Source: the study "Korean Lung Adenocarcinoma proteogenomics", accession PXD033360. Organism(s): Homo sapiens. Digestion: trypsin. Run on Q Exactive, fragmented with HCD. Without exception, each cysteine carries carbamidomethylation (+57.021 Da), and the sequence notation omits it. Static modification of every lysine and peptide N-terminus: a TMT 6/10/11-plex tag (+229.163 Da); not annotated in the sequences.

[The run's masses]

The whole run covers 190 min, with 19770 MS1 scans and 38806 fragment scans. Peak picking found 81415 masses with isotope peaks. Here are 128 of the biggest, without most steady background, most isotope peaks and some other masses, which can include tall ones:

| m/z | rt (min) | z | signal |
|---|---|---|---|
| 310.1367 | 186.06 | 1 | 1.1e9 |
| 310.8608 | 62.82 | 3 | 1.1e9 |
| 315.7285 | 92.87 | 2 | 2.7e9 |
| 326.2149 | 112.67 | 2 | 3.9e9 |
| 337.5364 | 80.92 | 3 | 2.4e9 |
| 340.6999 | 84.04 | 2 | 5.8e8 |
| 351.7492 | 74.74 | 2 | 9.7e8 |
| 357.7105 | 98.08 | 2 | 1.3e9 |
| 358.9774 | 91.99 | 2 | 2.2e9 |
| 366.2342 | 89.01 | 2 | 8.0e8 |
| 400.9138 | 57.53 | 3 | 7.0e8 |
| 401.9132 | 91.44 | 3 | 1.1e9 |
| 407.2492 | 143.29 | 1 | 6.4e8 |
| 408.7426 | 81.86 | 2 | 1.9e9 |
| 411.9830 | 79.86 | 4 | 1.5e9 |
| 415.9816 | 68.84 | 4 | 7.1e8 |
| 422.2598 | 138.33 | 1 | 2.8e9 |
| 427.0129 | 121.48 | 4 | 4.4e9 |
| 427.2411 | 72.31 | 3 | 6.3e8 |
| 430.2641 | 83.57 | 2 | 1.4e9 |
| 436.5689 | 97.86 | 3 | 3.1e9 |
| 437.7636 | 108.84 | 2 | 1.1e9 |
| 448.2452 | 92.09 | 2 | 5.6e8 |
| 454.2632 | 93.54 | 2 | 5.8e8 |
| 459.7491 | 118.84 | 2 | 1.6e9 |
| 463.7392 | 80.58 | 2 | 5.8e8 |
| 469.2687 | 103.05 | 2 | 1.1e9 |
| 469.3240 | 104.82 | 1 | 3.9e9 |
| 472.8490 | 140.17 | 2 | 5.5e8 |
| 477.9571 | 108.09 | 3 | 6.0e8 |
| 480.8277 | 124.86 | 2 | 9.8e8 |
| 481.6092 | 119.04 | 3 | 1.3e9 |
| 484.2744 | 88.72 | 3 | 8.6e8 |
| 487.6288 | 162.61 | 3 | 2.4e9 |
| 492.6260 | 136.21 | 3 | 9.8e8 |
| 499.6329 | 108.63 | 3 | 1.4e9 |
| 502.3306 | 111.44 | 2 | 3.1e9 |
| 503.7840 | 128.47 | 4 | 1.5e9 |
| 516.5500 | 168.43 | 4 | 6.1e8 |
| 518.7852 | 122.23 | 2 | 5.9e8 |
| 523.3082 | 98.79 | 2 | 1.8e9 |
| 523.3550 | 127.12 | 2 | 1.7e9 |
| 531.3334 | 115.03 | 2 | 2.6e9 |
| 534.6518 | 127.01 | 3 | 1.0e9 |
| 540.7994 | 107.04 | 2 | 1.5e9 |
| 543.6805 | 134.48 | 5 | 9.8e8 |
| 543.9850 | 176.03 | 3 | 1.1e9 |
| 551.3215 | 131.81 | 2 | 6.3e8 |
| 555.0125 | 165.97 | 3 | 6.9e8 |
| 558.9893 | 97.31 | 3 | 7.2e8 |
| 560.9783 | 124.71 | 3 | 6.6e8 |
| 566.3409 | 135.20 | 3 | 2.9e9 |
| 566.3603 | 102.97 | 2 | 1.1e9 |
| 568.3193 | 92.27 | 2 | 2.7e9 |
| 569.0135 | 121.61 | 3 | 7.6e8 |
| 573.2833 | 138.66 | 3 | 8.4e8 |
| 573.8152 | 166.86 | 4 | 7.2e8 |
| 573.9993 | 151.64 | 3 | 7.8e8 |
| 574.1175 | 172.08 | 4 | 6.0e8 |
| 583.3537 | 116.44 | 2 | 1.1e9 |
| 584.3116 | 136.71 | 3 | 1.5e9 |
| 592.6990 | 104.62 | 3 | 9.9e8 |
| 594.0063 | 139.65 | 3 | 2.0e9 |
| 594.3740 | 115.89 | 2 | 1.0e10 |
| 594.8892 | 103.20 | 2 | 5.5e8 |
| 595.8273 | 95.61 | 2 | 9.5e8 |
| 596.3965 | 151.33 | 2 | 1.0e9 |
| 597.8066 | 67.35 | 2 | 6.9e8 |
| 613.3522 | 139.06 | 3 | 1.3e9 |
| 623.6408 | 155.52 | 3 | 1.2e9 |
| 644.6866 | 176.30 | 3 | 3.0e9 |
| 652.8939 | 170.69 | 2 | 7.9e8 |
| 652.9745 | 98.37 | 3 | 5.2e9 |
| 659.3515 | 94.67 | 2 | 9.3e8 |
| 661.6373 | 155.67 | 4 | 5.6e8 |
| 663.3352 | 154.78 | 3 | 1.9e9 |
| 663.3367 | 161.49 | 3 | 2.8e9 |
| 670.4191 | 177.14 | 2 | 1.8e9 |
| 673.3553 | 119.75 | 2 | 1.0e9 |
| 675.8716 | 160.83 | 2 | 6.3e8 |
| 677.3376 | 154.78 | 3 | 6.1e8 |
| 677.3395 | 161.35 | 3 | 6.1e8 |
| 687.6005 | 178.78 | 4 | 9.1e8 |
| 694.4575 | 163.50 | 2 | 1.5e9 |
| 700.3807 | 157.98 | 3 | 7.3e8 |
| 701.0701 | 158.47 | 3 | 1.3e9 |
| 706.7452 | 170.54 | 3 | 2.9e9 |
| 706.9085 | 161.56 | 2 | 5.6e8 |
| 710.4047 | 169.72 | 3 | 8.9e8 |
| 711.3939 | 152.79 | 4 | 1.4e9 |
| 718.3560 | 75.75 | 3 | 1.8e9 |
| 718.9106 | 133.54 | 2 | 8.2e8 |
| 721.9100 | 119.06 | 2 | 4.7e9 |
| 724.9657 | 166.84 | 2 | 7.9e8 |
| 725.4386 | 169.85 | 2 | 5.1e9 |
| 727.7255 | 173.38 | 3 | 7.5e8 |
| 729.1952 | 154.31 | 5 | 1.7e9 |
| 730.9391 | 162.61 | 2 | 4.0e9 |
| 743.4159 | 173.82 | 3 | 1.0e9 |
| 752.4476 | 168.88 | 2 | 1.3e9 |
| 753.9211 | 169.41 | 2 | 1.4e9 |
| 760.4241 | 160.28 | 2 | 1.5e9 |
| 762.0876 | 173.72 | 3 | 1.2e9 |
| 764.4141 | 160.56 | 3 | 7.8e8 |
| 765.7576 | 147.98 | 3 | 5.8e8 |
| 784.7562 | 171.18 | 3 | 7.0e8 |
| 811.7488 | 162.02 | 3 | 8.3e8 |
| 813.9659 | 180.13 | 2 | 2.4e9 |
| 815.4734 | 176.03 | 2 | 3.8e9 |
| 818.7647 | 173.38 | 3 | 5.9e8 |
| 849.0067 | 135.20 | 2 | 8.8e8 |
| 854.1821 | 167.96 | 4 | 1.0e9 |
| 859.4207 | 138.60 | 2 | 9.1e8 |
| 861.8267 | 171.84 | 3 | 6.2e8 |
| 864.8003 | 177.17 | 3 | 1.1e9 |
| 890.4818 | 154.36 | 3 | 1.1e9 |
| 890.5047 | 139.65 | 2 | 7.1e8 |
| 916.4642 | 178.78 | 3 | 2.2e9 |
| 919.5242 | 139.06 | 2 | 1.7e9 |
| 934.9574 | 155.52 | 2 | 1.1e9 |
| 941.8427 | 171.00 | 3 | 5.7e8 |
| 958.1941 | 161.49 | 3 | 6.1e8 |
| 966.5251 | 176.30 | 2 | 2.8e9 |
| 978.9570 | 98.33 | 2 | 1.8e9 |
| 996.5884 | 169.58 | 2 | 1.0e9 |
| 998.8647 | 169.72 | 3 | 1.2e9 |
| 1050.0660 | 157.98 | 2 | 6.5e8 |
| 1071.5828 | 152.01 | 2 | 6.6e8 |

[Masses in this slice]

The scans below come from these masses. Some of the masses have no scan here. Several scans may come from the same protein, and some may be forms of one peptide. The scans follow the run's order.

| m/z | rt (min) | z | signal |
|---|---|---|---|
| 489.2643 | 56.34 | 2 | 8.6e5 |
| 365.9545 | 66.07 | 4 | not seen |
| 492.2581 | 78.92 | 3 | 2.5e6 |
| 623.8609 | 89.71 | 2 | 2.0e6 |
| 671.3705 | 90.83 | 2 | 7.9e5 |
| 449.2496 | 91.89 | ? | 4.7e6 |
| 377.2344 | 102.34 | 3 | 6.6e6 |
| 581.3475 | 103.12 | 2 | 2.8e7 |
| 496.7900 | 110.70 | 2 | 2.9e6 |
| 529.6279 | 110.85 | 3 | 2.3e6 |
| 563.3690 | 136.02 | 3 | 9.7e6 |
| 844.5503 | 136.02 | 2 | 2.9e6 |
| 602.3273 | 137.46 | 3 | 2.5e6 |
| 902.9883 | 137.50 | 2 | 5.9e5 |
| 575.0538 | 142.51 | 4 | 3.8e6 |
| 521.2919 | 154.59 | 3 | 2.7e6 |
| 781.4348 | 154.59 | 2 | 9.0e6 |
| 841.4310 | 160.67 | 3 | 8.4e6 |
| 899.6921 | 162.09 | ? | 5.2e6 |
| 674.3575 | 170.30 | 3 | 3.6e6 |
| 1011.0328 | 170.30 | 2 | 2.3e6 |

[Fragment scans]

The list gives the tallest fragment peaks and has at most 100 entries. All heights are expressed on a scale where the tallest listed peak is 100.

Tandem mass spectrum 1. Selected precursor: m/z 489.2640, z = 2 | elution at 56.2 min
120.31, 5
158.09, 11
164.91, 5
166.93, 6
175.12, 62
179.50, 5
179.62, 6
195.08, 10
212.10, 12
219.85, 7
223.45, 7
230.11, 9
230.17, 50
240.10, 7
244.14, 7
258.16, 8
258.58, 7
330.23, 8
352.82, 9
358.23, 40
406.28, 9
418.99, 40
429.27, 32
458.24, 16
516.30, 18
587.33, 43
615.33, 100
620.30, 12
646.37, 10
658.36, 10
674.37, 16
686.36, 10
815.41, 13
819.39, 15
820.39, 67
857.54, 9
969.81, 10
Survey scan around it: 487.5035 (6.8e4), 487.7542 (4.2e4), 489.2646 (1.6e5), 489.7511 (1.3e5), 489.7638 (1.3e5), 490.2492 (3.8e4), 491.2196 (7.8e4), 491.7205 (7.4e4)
Putative IDs: {"QASASER": "98%"}
Source protein: Ladinin-1 (LAD1, O00515)
Fragment matches: 158.09: y1-NH3, 175.12: y1, 212.10: int(ASA-H2O), 230.11: int(ASA), 230.17: intact tag, 330.23: a1, 358.23: b1, 429.27: b2, 516.30: b3, 587.33: b4, 620.30: y6, 646.37: a5, 674.37: b5

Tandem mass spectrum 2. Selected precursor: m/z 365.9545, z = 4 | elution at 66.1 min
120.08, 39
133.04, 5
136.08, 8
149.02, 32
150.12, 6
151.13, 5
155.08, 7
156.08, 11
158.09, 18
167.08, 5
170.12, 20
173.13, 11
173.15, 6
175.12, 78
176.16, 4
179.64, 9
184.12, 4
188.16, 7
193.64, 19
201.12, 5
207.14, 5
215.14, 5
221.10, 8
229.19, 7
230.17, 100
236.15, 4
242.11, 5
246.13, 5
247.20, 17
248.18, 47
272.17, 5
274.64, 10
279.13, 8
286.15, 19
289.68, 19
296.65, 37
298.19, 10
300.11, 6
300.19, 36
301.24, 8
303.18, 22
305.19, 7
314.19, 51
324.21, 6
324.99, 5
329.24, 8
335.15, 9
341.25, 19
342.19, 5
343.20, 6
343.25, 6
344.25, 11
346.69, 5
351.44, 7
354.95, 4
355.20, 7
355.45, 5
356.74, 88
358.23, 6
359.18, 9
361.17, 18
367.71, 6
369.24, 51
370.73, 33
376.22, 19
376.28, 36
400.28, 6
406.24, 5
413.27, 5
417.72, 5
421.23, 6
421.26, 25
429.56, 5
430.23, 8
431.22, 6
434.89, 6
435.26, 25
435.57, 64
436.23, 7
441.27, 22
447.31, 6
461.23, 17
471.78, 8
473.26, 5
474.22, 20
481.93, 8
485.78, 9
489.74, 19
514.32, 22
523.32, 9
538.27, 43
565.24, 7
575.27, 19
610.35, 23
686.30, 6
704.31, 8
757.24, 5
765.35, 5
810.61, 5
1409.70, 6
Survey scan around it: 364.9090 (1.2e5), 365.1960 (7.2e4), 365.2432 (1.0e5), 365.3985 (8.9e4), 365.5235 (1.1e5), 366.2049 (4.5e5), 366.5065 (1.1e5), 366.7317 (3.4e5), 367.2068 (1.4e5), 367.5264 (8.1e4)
Putative IDs: {"RPGSLETCRR": "99%"}
Source protein: CWF19-like protein 2 (CWF19L2, Q2TBE0)
Fragment matches: 133.04: imm. C(cam), 158.09: y1-NH3, 175.12: y1, 193.64: b1^2, 230.17: intact tag, 242.11: int(PGS), 246.13: y3^2, 296.65: y4^2, 305.19: b4-H2O^2, 314.19: b4^2, 355.20: int(PGSL), 359.18: y9^3, 361.17: y5^2, 370.73: b5^2, 417.72: y6^2, 431.22: int(SLET), 435.26: b6^2, 461.23: y7^2, 474.22: y3-NH3, 485.78: b7^2, 489.74: y8^2, 523.32: b3-NH3, 538.27: y9^2, 575.27: y4-NH3, 610.35: b4-NH3, 704.31: y5-NH3

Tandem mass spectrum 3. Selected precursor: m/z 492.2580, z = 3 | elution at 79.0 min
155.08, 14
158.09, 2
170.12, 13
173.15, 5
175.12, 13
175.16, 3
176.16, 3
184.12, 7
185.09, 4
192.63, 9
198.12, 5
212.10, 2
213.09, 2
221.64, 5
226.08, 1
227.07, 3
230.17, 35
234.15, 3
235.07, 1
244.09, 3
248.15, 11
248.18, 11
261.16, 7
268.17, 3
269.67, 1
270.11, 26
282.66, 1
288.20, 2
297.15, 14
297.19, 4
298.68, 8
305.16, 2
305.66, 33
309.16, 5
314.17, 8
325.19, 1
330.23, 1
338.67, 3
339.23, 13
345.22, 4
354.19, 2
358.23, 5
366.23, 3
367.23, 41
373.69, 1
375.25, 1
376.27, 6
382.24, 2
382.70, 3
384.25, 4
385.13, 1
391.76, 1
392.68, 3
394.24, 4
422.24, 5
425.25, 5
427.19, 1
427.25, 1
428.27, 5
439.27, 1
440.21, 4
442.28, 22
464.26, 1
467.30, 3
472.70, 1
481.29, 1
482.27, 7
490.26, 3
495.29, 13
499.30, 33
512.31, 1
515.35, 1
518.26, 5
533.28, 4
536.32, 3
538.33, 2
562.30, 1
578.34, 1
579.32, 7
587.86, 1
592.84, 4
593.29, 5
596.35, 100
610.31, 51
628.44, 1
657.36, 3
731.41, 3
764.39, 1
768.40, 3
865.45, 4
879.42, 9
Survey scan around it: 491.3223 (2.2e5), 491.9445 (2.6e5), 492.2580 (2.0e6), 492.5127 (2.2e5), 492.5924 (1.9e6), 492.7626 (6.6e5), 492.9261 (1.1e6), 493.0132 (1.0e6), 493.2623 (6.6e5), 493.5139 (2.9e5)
Putative IDs: {"HQDPGDPGPGIR": "99%"}
Source protein: Nonsense-mediated mRNA decay factor SMG8 (SMG8, Q8ND04)
Fragment matches: 155.08: int(PG), 158.09: y1-NH3, 175.12: y1, 184.12: b1^2, 185.09: int(DP-CO), 212.10: int(GPG), 213.09: int(DP), 221.64: y4^2, 230.17: intact tag, 244.09: int(QD), 248.15: b2^2, 268.17: int(PGI), 270.11: int(DPG), 288.20: y2, 297.15: b3-NH3^2, 298.68: y6^2, 305.66: b3^2, 309.16: int(PGPG), 325.19: int(GPGI), 339.23: a1, 345.22: y3, 354.19: b4^2, 367.23: b1, 373.69: b5-H2O^2, 382.70: b5^2, 385.13: int(DPGD), 422.24: int(PGPGI), 425.25: y4-NH3, 440.21: b6^2, 442.28: y4, 467.30: a2, 482.27: y5-NH3, 495.29: b2, 499.30: y5, 579.32: y6-NH3, 593.29: b3-NH3, 596.35: y6, 610.31: b3, 764.39: b5, 768.40: y8, 865.45: y9, 879.42: b6

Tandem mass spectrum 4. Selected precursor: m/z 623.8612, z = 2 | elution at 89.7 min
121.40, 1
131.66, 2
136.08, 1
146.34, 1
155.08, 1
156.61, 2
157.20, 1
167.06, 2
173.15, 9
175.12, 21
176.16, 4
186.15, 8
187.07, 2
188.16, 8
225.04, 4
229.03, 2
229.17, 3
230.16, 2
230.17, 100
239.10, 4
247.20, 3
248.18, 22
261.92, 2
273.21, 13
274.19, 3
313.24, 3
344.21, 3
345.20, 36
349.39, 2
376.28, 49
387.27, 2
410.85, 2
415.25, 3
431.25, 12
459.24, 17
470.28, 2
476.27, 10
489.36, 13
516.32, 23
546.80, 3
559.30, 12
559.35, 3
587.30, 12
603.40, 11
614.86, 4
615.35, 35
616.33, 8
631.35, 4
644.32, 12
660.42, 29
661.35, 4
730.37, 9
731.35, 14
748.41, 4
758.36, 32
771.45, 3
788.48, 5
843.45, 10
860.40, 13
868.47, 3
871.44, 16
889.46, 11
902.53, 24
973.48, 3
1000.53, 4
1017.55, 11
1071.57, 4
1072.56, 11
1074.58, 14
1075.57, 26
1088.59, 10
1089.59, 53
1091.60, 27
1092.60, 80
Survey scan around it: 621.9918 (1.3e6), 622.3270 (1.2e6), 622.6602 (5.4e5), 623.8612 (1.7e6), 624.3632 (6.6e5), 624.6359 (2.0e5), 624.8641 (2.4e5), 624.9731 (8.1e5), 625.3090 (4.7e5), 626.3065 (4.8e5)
Putative IDs: {"DNQGNLK": "99%"}
Source protein: 17S U2 SnRNP complex component HTATSF1 (HTATSF1, O43719)
Fragment matches: 230.17: intact tag, 345.20: b1, 376.28: y1, 431.25: a2, 459.24: b2, 489.36: y2, 559.30: a3, 587.30: b3, 603.40: y3, 614.86: precursor-H2O^2, 615.35: precursor-NH3^2, 616.33: a4, 644.32: b4, 660.42: y4, 730.37: a5, 758.36: b5, 771.45: y5-NH3, 788.48: y5, 843.45: a6, 871.44: b6, 902.53: y6

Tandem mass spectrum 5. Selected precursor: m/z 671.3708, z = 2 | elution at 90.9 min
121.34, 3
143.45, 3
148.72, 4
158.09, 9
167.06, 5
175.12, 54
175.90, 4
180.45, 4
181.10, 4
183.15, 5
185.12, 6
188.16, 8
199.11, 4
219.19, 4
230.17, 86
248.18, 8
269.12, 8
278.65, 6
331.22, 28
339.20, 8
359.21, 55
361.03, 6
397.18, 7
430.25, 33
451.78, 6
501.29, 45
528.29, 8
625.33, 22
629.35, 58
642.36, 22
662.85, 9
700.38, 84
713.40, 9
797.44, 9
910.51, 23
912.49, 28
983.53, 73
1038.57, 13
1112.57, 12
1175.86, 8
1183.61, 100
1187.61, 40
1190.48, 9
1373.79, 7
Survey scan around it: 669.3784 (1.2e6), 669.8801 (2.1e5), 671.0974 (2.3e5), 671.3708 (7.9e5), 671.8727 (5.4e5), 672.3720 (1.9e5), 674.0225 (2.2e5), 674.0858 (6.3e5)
Putative IDs: {"EAAQAPIQER": "99%"}
Source protein: Ladinin-1 (LAD1, O00515)
Fragment matches: 158.09: y1-NH3, 175.12: y1, 230.17: intact tag, 331.22: a1, 339.20: int(PIQ), 359.21: b1, 430.25: b2, 501.29: b3, 625.33: y5-NH3, 629.35: b4, 642.36: y5, 662.85: precursor-NH3^2, 700.38: b5, 713.40: y6, 797.44: b6, 910.51: b7, 912.49: y8, 983.53: y9, 1038.57: b8

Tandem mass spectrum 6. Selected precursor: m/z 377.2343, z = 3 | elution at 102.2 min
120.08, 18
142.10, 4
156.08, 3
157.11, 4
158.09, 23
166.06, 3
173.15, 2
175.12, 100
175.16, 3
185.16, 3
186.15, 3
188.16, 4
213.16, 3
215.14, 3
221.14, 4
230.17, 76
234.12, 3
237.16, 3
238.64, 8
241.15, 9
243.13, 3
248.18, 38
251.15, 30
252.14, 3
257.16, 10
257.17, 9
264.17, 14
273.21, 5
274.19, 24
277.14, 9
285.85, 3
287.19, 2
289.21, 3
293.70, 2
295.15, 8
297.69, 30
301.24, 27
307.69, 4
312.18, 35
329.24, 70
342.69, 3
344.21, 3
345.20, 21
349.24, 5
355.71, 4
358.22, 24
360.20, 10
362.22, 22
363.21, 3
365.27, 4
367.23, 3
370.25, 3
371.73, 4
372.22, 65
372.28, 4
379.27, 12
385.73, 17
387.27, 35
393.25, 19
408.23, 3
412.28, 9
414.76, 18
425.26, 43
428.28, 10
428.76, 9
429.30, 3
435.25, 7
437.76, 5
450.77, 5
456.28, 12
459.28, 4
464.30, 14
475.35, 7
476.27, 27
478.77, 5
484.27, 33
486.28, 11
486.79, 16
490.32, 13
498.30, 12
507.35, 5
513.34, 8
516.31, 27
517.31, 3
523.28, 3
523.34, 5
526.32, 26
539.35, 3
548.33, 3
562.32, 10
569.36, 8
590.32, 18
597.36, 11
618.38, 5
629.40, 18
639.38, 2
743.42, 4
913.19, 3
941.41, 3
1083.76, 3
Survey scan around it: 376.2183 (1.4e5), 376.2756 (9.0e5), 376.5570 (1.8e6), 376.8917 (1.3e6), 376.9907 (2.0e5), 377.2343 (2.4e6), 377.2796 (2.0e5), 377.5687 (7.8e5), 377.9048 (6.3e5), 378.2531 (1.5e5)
Putative IDs: {"DRLELVR": "99%"}
Source protein: TBC1 domain family member 2A (TBC1D2, Q9BYX2)
Fragment matches: 157.11: y1-H2O, 158.09: y1-NH3, 175.12: y1, 230.17: intact tag, 251.15: b2^2, 257.16: y2-NH3, 274.19: y2, 307.69: b3^2, 345.20: b1, 363.21: b4-H2O^2, 370.25: y3-NH3, 372.22: b4^2, 387.27: y3, 393.25: y6^2, 428.76: b5^2, 484.27: b2-NH3, 498.30: y4-H2O, 516.31: y4, 597.36: b3-NH3, 629.40: y5, 743.42: b4

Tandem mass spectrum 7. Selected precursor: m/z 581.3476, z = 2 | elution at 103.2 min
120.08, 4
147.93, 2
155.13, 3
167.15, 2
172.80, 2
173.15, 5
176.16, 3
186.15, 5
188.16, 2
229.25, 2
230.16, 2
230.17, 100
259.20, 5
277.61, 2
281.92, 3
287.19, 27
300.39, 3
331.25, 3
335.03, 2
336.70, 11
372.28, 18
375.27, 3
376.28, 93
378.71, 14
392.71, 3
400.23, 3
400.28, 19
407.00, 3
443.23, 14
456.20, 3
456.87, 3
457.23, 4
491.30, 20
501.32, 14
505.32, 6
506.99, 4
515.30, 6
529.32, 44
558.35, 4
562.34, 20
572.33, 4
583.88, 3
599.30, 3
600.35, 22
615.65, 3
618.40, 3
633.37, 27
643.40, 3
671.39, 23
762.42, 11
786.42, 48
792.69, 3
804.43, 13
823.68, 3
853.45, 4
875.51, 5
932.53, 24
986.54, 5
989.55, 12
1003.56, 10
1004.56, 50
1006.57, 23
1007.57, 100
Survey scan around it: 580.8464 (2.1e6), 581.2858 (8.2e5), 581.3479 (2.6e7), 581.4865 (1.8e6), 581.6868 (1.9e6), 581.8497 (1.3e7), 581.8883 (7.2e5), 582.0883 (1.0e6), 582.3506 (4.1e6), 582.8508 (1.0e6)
Putative IDs: {"GLEAADK": "99%"}
Source protein: 17S U2 SnRNP complex component HTATSF1 (HTATSF1, O43719)
Fragment matches: 230.17: intact tag, 259.20: a1, 287.19: b1, 372.28: a2, 376.28: y1, 400.28: b2, 491.30: y2, 501.32: a3, 529.32: b3, 562.34: y3, 600.35: b4, 633.37: y4, 643.40: a5, 671.39: b5, 762.42: y5, 786.42: b6, 875.51: y6

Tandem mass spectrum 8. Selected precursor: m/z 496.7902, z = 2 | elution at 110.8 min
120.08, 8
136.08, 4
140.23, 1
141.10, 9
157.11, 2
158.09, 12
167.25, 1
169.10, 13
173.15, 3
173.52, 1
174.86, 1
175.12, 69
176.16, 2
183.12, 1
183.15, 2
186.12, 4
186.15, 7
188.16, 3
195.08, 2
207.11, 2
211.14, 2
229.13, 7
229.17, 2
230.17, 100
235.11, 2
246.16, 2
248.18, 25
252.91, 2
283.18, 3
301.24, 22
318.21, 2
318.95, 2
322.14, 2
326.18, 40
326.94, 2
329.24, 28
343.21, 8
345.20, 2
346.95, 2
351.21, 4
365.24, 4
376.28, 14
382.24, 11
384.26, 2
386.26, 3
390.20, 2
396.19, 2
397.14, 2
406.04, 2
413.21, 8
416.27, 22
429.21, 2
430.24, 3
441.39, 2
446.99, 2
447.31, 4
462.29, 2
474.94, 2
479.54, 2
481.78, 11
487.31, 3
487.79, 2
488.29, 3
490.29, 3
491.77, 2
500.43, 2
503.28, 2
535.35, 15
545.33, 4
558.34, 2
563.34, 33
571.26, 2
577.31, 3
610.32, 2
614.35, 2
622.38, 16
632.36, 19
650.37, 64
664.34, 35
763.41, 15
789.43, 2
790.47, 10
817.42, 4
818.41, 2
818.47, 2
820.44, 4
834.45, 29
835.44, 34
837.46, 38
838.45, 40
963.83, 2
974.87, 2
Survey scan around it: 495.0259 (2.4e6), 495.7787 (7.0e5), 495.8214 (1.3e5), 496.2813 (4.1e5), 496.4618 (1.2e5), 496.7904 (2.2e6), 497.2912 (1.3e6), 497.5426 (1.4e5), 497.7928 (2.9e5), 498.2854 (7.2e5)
Putative IDs: {"VSFSPAR": "99%"}
Source protein: Integrin alpha-L (ITGAL, P20701) (or a close relative)
Fragment matches: 120.08: imm. F, 141.10: int(PA-CO), 157.11: y1-H2O, 158.09: y1-NH3, 169.10: int(PA), 175.12: y1, 207.11: y4-NH3^2, 229.13: y2-NH3, 230.17: intact tag, 235.11: int(SF), 246.16: y2, 301.24: a1, 322.14: int(SFS), 326.18: y3-NH3, 329.24: b1, 343.21: y3, 413.21: y4-NH3, 416.27: b2, 430.24: y4, 487.79: precursor-H2O^2, 488.29: precursor-H2O^2+i, 535.35: a3, 545.33: b3-H2O, 563.34: b3, 577.31: y5, 622.38: a4, 632.36: b4-H2O, 650.37: b4, 664.34: y6, 790.47: a6, 818.47: b6

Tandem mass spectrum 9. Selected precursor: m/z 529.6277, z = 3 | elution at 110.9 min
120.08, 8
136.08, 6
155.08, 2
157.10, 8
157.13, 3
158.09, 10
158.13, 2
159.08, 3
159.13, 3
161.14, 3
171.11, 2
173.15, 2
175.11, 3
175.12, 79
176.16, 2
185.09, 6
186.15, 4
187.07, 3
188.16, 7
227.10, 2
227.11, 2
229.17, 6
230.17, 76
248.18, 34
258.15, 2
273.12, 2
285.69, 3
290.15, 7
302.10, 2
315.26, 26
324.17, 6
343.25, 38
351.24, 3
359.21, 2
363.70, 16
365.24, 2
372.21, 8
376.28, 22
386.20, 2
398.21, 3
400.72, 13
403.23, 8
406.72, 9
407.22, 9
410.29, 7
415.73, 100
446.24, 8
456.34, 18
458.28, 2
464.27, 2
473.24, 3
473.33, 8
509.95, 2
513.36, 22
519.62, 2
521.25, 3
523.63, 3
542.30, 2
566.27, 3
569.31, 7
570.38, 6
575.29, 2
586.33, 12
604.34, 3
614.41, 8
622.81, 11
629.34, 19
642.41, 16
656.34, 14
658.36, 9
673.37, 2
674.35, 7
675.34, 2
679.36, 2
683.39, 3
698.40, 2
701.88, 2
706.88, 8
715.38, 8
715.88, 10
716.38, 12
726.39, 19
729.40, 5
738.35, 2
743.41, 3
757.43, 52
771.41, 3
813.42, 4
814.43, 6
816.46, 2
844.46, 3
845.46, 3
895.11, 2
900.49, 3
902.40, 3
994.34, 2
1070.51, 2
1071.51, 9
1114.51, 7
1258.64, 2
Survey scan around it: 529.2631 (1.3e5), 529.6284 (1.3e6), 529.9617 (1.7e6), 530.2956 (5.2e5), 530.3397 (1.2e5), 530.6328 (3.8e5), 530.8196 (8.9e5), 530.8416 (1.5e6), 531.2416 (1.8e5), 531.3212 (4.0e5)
Putative IDs: {"IIGEDSPSRLDR": "99%"}
Source protein: Nuclear receptor corepressor 2 (NCOR2, Q9Y618)
Fragment matches: 157.10: int(SP-CO), 158.09: y1-NH3, 159.08: int(GE-CO), 171.11: int(IG), 175.12: y1, 185.09: int(SP), 187.07: int(GE), 230.17: intact tag, 273.12: y2-NH3, 290.15: y2, 302.10: int(GED), 315.26: a1, 343.25: b1, 363.70: y6-NH3^2, 372.21: y6^2, 386.20: y3-NH3, 403.23: y3, 406.72: y7-H2O^2, 407.22: y7-NH3^2, 415.73: y7^2, 456.34: b2, 473.24: y8^2, 513.36: b3, 523.63: precursor-H2O^3, 542.30: y4-NH3, 566.27: y10^2, 569.31: int(PSRLD), 614.41: a4, 622.81: y11^2, 629.34: y5-NH3, 642.41: b4, 706.88: b11^2, 726.39: y6-NH3, 743.41: y6, 757.43: b5, 813.42: y7-NH3, 816.46: a6, 844.46: b6, 1114.51: y10-NH3

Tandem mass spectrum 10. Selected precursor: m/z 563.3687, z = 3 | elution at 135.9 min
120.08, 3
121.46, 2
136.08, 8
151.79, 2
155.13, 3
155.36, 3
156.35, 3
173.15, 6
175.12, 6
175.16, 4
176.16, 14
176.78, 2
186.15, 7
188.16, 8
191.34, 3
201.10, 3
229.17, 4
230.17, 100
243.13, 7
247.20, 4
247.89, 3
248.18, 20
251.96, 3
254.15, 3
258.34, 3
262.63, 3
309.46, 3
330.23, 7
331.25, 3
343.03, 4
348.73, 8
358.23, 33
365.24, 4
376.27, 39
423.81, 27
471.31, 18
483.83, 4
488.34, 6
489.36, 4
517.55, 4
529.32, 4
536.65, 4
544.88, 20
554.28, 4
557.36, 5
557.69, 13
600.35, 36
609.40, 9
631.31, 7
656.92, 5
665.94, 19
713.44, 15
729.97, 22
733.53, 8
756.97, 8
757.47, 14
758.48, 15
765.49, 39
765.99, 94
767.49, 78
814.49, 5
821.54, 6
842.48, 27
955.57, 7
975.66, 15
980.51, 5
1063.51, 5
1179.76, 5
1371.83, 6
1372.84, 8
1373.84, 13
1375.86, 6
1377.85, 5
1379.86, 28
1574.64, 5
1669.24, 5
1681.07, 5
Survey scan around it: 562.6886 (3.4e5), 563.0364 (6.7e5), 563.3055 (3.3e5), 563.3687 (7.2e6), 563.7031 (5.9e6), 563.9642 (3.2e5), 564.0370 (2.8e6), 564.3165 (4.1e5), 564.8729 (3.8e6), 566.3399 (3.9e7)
Putative IDs: {"QLELEIKK": "99%"}
Source protein: Charged multivesicular body protein 2b (CHMP2B, Q9UQN3)
Fragment matches: 230.17: intact tag, 330.23: a1, 358.23: b1, 376.27: y1, 423.81: y3^2, 471.31: b2, 488.34: y4^2, 544.88: y5^2, 557.36: precursor-H2O^3, 557.69: precursor-NH3^3, 600.35: b3, 609.40: y6^2, 656.92: b7^2, 665.94: y7^2, 713.44: b4, 733.53: y2, 842.48: b5, 955.57: b6, 975.66: y4

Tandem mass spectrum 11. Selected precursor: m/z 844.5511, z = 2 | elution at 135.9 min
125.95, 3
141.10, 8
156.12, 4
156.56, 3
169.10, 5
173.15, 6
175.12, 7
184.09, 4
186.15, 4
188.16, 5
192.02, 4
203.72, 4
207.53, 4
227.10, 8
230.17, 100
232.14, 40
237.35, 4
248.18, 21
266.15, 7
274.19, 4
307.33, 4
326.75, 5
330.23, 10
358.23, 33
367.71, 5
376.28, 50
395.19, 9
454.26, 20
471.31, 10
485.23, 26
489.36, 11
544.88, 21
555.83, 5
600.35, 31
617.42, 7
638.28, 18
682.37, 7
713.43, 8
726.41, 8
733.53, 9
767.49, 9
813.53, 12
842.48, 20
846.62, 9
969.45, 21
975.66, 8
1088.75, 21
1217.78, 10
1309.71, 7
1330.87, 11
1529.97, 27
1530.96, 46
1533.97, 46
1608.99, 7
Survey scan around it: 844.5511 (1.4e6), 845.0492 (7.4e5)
The same neutral mass as scan 10, in a different charge state and at about the same time. Shared peaks include that scan's b2, b3, b4, b5, y1, y2, y4 and y5^2.
Putative IDs: {"QLELEIKK": "99%"}
Source protein: Charged multivesicular body protein 2b (CHMP2B, Q9UQN3)
Fragment matches: 230.17: intact tag, 330.23: a1, 358.23: b1, 376.28: y1, 471.31: b2, 544.88: y5^2, 600.35: b3, 713.43: b4, 733.53: y2, 842.48: b5, 846.62: y3, 975.66: y4, 1088.75: y5, 1217.78: y6, 1330.87: y7

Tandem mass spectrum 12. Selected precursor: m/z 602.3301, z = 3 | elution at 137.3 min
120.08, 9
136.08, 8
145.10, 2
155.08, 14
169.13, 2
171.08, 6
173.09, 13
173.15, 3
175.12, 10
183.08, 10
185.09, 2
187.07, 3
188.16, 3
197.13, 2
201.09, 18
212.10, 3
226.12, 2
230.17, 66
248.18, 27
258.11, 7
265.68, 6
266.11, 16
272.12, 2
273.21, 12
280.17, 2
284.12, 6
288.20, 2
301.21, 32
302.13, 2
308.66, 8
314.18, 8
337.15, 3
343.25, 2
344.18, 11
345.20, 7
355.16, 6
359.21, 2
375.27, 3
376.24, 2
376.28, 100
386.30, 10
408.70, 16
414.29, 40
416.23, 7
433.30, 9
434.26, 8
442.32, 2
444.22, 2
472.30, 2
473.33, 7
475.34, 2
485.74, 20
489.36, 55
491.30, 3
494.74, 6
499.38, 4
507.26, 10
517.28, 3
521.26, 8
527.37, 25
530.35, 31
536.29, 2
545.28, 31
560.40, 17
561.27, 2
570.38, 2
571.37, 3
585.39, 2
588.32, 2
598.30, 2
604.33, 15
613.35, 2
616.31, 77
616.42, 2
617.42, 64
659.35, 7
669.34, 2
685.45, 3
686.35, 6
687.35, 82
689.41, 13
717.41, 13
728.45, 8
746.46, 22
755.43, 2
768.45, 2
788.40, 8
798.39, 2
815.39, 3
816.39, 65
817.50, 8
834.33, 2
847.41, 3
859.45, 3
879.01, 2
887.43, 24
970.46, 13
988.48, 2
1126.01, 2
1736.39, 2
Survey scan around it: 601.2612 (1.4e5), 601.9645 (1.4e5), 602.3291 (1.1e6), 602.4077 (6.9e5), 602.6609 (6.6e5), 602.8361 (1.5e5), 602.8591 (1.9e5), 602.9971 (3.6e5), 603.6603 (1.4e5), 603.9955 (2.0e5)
Putative IDs: {"DAEAAEATAEGALK": "99%"}
Source protein: Nuclear receptor corepressor 2 (NCOR2, Q9Y618)
Fragment matches: 145.10: int(AT-CO), 155.08: int(AT-H2O), 173.09: int(AT), 183.08: int(AE-H2O), 187.07: int(EG), 201.09: int(AE), 230.17: intact tag, 258.11: int(AEG), 272.12: int(AEA), 284.12: int(EAT-H2O), 302.13: int(EAT), 345.20: b1, 376.28: y1, 416.23: b2, 489.36: y2, 517.28: a3, 545.28: b3, 560.40: y3, 588.32: a4, 598.30: b4-H2O, 616.31: b4, 617.42: y4, 659.35: a5, 669.34: b5-H2O, 687.35: b5, 728.45: y5-H2O, 746.46: y5, 788.40: a6, 798.39: b6-H2O, 816.39: b6, 817.50: y6, 887.43: b7, 970.46: b8-H2O, 988.48: b8

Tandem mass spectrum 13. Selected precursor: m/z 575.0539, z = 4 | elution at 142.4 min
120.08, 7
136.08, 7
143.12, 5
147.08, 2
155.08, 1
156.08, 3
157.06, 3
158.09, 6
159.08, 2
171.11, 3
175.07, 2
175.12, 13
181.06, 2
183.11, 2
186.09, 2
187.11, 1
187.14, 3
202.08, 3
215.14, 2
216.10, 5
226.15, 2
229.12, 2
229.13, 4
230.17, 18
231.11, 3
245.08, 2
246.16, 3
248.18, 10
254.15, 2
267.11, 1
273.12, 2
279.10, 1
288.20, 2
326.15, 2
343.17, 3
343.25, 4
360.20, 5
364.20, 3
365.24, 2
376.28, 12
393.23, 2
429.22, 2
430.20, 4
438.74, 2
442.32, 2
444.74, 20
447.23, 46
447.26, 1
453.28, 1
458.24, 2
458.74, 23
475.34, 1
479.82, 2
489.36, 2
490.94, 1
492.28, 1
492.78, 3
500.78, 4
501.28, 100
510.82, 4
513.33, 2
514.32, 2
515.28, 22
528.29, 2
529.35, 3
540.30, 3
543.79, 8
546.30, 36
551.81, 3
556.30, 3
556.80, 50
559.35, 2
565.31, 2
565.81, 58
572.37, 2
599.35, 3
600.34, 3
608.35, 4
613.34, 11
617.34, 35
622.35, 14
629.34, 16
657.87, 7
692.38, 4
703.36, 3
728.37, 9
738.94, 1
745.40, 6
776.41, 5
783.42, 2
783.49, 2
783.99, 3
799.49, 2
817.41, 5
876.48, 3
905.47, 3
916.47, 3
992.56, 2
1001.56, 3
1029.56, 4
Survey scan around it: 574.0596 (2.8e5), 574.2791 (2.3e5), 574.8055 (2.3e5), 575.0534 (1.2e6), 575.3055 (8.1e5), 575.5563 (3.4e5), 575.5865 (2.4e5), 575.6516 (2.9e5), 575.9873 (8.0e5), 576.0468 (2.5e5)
Putative IDs: {"LGNDFM(ox)GITLASSQAVSNAR": "90%"}
Source protein: Isoform 2 of Glyoxalase domain-containing protein 4 (GLOD4, Q9HC38-2) (or a close relative)
Fragment matches: 120.08: imm. F, 158.09: y1-NH3, 175.12: y1, 229.13: y2-NH3, 230.17: intact tag, 246.16: y2, 273.12: int(SNA), 343.17: y3-NH3, 343.25: b1, 360.20: y3, 364.20: y7-H2O^2, 429.22: y4-H2O, 430.20: y4-NH3, 447.23: y4, 514.32: b3, 528.29: y5-H2O, 546.30: y5, 617.34: y6, 629.34: b4, 728.37: y7-NH3, 745.40: y7, 776.41: b5, 916.47: b7-CH4SO, 1029.56: b8-CH4SO

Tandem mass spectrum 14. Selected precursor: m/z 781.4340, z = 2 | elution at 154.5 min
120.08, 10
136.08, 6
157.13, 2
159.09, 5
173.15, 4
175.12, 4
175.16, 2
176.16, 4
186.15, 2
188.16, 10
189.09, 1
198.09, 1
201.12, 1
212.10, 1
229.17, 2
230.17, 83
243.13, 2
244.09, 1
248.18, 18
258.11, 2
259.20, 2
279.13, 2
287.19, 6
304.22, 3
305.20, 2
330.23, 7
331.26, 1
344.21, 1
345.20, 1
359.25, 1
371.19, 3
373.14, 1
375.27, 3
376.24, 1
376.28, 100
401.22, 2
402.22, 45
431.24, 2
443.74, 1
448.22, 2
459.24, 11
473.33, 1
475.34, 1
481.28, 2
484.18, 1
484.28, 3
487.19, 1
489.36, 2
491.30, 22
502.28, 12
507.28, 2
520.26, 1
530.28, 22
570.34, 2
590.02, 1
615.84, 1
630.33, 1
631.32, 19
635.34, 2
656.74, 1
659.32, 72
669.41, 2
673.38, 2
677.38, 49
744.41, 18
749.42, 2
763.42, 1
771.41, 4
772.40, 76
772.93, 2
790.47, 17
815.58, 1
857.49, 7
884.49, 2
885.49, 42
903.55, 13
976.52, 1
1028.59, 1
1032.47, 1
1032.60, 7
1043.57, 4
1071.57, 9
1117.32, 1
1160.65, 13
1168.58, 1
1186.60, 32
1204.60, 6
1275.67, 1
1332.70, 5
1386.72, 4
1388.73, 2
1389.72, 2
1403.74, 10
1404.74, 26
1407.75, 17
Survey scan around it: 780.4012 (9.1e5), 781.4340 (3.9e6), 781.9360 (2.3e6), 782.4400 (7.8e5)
Putative IDs: {"GDGAELIWDK": "99%"}
Source protein: SUMO-activating enzyme subunit 2 (UBA2, Q9UBT2)
Fragment matches: 159.09: imm. W, 230.17: intact tag, 243.13: int(EL), 244.09: int(DGA), 258.11: int(GAE), 259.20: a1, 287.19: b1, 359.25: y1-NH3, 371.19: int(GAEL), 373.14: int(DGAE), 376.28: y1, 402.22: b2, 431.24: a3, 459.24: b3, 491.30: y2, 502.28: a4, 530.28: b4, 631.32: a5, 659.32: b5, 677.38: y3, 744.41: a6, 772.40: b6, 790.47: y4, 857.49: a7, 885.49: b7, 903.55: y5, 1032.60: y6, 1043.57: a8, 1071.57: b8, 1160.65: y8, 1168.58: b9-H2O, 1186.60: b9, 1275.67: y9

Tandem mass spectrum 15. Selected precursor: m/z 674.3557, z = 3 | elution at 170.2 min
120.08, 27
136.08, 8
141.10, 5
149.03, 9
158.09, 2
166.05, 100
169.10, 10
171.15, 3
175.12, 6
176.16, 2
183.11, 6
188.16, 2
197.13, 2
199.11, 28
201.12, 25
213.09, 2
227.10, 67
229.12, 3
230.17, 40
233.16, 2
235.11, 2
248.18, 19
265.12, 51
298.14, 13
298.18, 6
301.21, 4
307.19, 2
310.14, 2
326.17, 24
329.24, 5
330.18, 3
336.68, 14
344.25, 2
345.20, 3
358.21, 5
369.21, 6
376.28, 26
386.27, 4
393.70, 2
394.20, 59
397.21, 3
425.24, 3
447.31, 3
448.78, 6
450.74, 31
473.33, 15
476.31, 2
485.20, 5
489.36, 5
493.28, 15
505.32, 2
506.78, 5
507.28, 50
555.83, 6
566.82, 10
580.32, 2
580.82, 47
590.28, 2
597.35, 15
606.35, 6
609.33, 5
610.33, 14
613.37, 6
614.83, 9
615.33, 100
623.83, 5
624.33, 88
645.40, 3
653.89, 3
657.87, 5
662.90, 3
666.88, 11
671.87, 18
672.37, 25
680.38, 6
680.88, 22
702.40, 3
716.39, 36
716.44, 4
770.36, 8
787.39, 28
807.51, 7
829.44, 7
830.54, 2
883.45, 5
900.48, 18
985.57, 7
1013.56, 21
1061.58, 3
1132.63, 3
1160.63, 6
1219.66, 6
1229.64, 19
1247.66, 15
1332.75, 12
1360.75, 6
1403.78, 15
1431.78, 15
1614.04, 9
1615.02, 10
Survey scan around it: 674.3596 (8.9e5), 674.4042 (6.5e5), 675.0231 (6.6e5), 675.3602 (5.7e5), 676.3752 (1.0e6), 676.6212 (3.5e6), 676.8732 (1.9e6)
Putative IDs: {"RGNDDLLFSIAPEVVM(ox)": "99%"}
Source protein: Serine protease HTRA3 (HTRA3, P83110)
Fragment matches: 120.08: imm. F, 141.10: int(AP-CO), 166.05: y1, 169.10: int(AP), 199.11: int(PE-CO), 201.12: y2-CH4SO, 227.10: int(PE), 229.12: int(DL), 230.17: intact tag, 235.11: int(FS), 265.12: y2, 298.14: int(APE), 326.17: int(PEV), 336.68: b4^2, 369.21: int(SIAP), 386.27: b1, 394.20: b5^2, 397.21: int(APEV), 425.24: int(PEVV), 450.74: b6^2, 507.28: b7^2, 580.82: b8^2, 590.28: y5, 615.33: b9-H2O^2, 624.33: b9^2, 671.87: b10-H2O^2, 672.37: b4, 680.88: b10^2, 716.39: b11^2, 770.36: b5-NH3, 787.39: b5, 829.44: b13^2, 883.45: b6-NH3, 900.48: b6, 985.57: a7, 1013.56: b7, 1132.63: a8, 1160.63: b8, 1219.66: a9, 1229.64: b9-H2O, 1247.66: b9, 1332.75: a10, 1360.75: b10, 1403.78: a11, 1431.78: b11

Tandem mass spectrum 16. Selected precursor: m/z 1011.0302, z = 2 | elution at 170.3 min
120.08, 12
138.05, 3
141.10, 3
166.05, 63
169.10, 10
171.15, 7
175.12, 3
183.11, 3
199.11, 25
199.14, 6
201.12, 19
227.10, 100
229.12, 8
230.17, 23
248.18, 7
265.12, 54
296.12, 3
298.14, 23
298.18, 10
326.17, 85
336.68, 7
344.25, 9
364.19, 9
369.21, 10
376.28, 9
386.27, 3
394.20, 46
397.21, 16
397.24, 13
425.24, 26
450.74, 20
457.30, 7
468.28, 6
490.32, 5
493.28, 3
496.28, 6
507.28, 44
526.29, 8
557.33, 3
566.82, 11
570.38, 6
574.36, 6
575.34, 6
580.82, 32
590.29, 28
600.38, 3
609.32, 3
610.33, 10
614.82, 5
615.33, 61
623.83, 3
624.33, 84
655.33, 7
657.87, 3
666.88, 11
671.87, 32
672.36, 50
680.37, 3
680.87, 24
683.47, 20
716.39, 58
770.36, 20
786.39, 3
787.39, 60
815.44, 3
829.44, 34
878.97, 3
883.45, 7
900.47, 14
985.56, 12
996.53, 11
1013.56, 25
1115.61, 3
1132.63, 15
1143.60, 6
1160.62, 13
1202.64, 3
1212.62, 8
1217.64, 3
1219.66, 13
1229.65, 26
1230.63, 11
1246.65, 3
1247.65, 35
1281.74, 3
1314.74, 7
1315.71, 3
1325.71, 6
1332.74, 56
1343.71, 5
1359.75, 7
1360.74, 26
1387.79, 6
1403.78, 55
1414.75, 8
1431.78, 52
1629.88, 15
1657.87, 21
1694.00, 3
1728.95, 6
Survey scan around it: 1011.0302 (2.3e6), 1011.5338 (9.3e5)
The same neutral mass as scan 15, at another charge and at about the same time. Recurring here: that scan's b10, b10^2, b11, b11^2, b13^2, y1, y2 and y5.
Putative IDs: {"RGNDDLLFSIAPEVVM(ox)": "99%"}
Source protein: Serine protease HTRA3 (HTRA3, P83110)
Fragment matches: 120.08: imm. F, 141.10: int(AP-CO), 166.05: y1, 169.10: int(AP), 171.15: int(VV-CO), 199.11: int(PE-CO), 199.14: int(VV), 201.12: y2-CH4SO, 227.10: int(PE), 229.12: int(DL), 230.17: intact tag, 265.12: y2, 298.14: int(APE), 326.17: int(PEV), 364.19: y3, 369.21: int(SIAP), 386.27: b1, 397.21: int(APEV), 425.24: int(PEVV), 526.29: y5-CH4SO, 557.33: b3, 580.82: b8^2, 590.29: y5, 615.33: b9-H2O^2, 624.33: b9^2, 655.33: b4-NH3, 671.87: b10-H2O^2, 672.36: b4, 680.87: b10^2, 716.39: b11^2, 770.36: b5-NH3, 787.39: b5, 829.44: b13^2, 878.97: b14^2, 883.45: b6-NH3, 900.47: b6, 985.56: a7, 996.53: b7-NH3, 1013.56: b7, 1132.63: a8, 1143.60: b8-NH3, 1160.62: b8, 1219.66: a9, 1229.65: b9-H2O, 1230.63: b9-NH3, 1247.65: b9, 1332.74: a10, 1343.71: b10-NH3, 1360.74: b10, 1403.78: a11, 1414.75: b11-NH3, 1431.78: b11, 1629.88: a13, 1657.87: b13

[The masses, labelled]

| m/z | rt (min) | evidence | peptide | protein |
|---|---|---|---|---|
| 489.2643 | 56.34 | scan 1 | QASASER | LAD1 |
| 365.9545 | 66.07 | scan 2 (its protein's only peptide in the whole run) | RPGSLETCRR | CWF19L2 (rests on one peptide) |
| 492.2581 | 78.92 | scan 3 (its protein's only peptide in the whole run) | HQDPGDPGPGIR | SMG8 (rests on one peptide) |
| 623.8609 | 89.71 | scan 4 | DNQGNLK | HTATSF1 |
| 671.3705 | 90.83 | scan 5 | EAAQAPIQER | LAD1 |
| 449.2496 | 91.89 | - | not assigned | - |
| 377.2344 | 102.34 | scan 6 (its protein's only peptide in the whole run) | DRLELVR | TBC1D2 (rests on one peptide) |
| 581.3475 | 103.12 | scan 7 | GLEAADK | HTATSF1 |
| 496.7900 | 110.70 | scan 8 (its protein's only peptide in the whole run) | VSFSPAR | ITGAL (or a close relative) (rests on one peptide) |
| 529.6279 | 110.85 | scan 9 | IIGEDSPSRLDR | NCOR2 |
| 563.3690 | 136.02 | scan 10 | QLELEIKK | CHMP2B |
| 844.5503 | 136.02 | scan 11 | QLELEIKK | CHMP2B |
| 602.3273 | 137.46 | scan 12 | DAEAAEATAEGALK | NCOR2 |
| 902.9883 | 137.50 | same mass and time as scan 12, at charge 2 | DAEAAEATAEGALK | NCOR2 |
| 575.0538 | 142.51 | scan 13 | LGNDFM(ox)GITLASSQAVSNAR | GLOD4 (or a close relative) |
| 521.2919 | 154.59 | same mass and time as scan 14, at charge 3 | GDGAELIWDK | UBA2 |
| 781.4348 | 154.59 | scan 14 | GDGAELIWDK | UBA2 |
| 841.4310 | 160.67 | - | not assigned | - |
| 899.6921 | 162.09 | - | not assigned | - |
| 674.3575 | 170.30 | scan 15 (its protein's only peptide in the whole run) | RGNDDLLFSIAPEVVM(ox) | HTRA3 (rests on one peptide) |
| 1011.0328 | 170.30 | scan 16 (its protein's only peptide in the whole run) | RGNDDLLFSIAPEVVM(ox) | HTRA3 (rests on one peptide) |

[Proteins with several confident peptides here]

- Scans 1 and 5: 2 peptides of Ladinin-1 (LAD1, O00515). These scans cover residues 55-61 and 103-112 of its 517 residues.
- Scans 4 and 7: 2 peptides of 17S U2 SnRNP complex component HTATSF1 (HTATSF1, O43719). These scans cover residues 175-181 and 655-661 of its 755 residues.
- Scans 9 and 12: 2 peptides of Nuclear receptor corepressor 2 (NCOR2, Q9Y618). These scans cover residues 879-892 and 1246-1257 of its 2514 residues.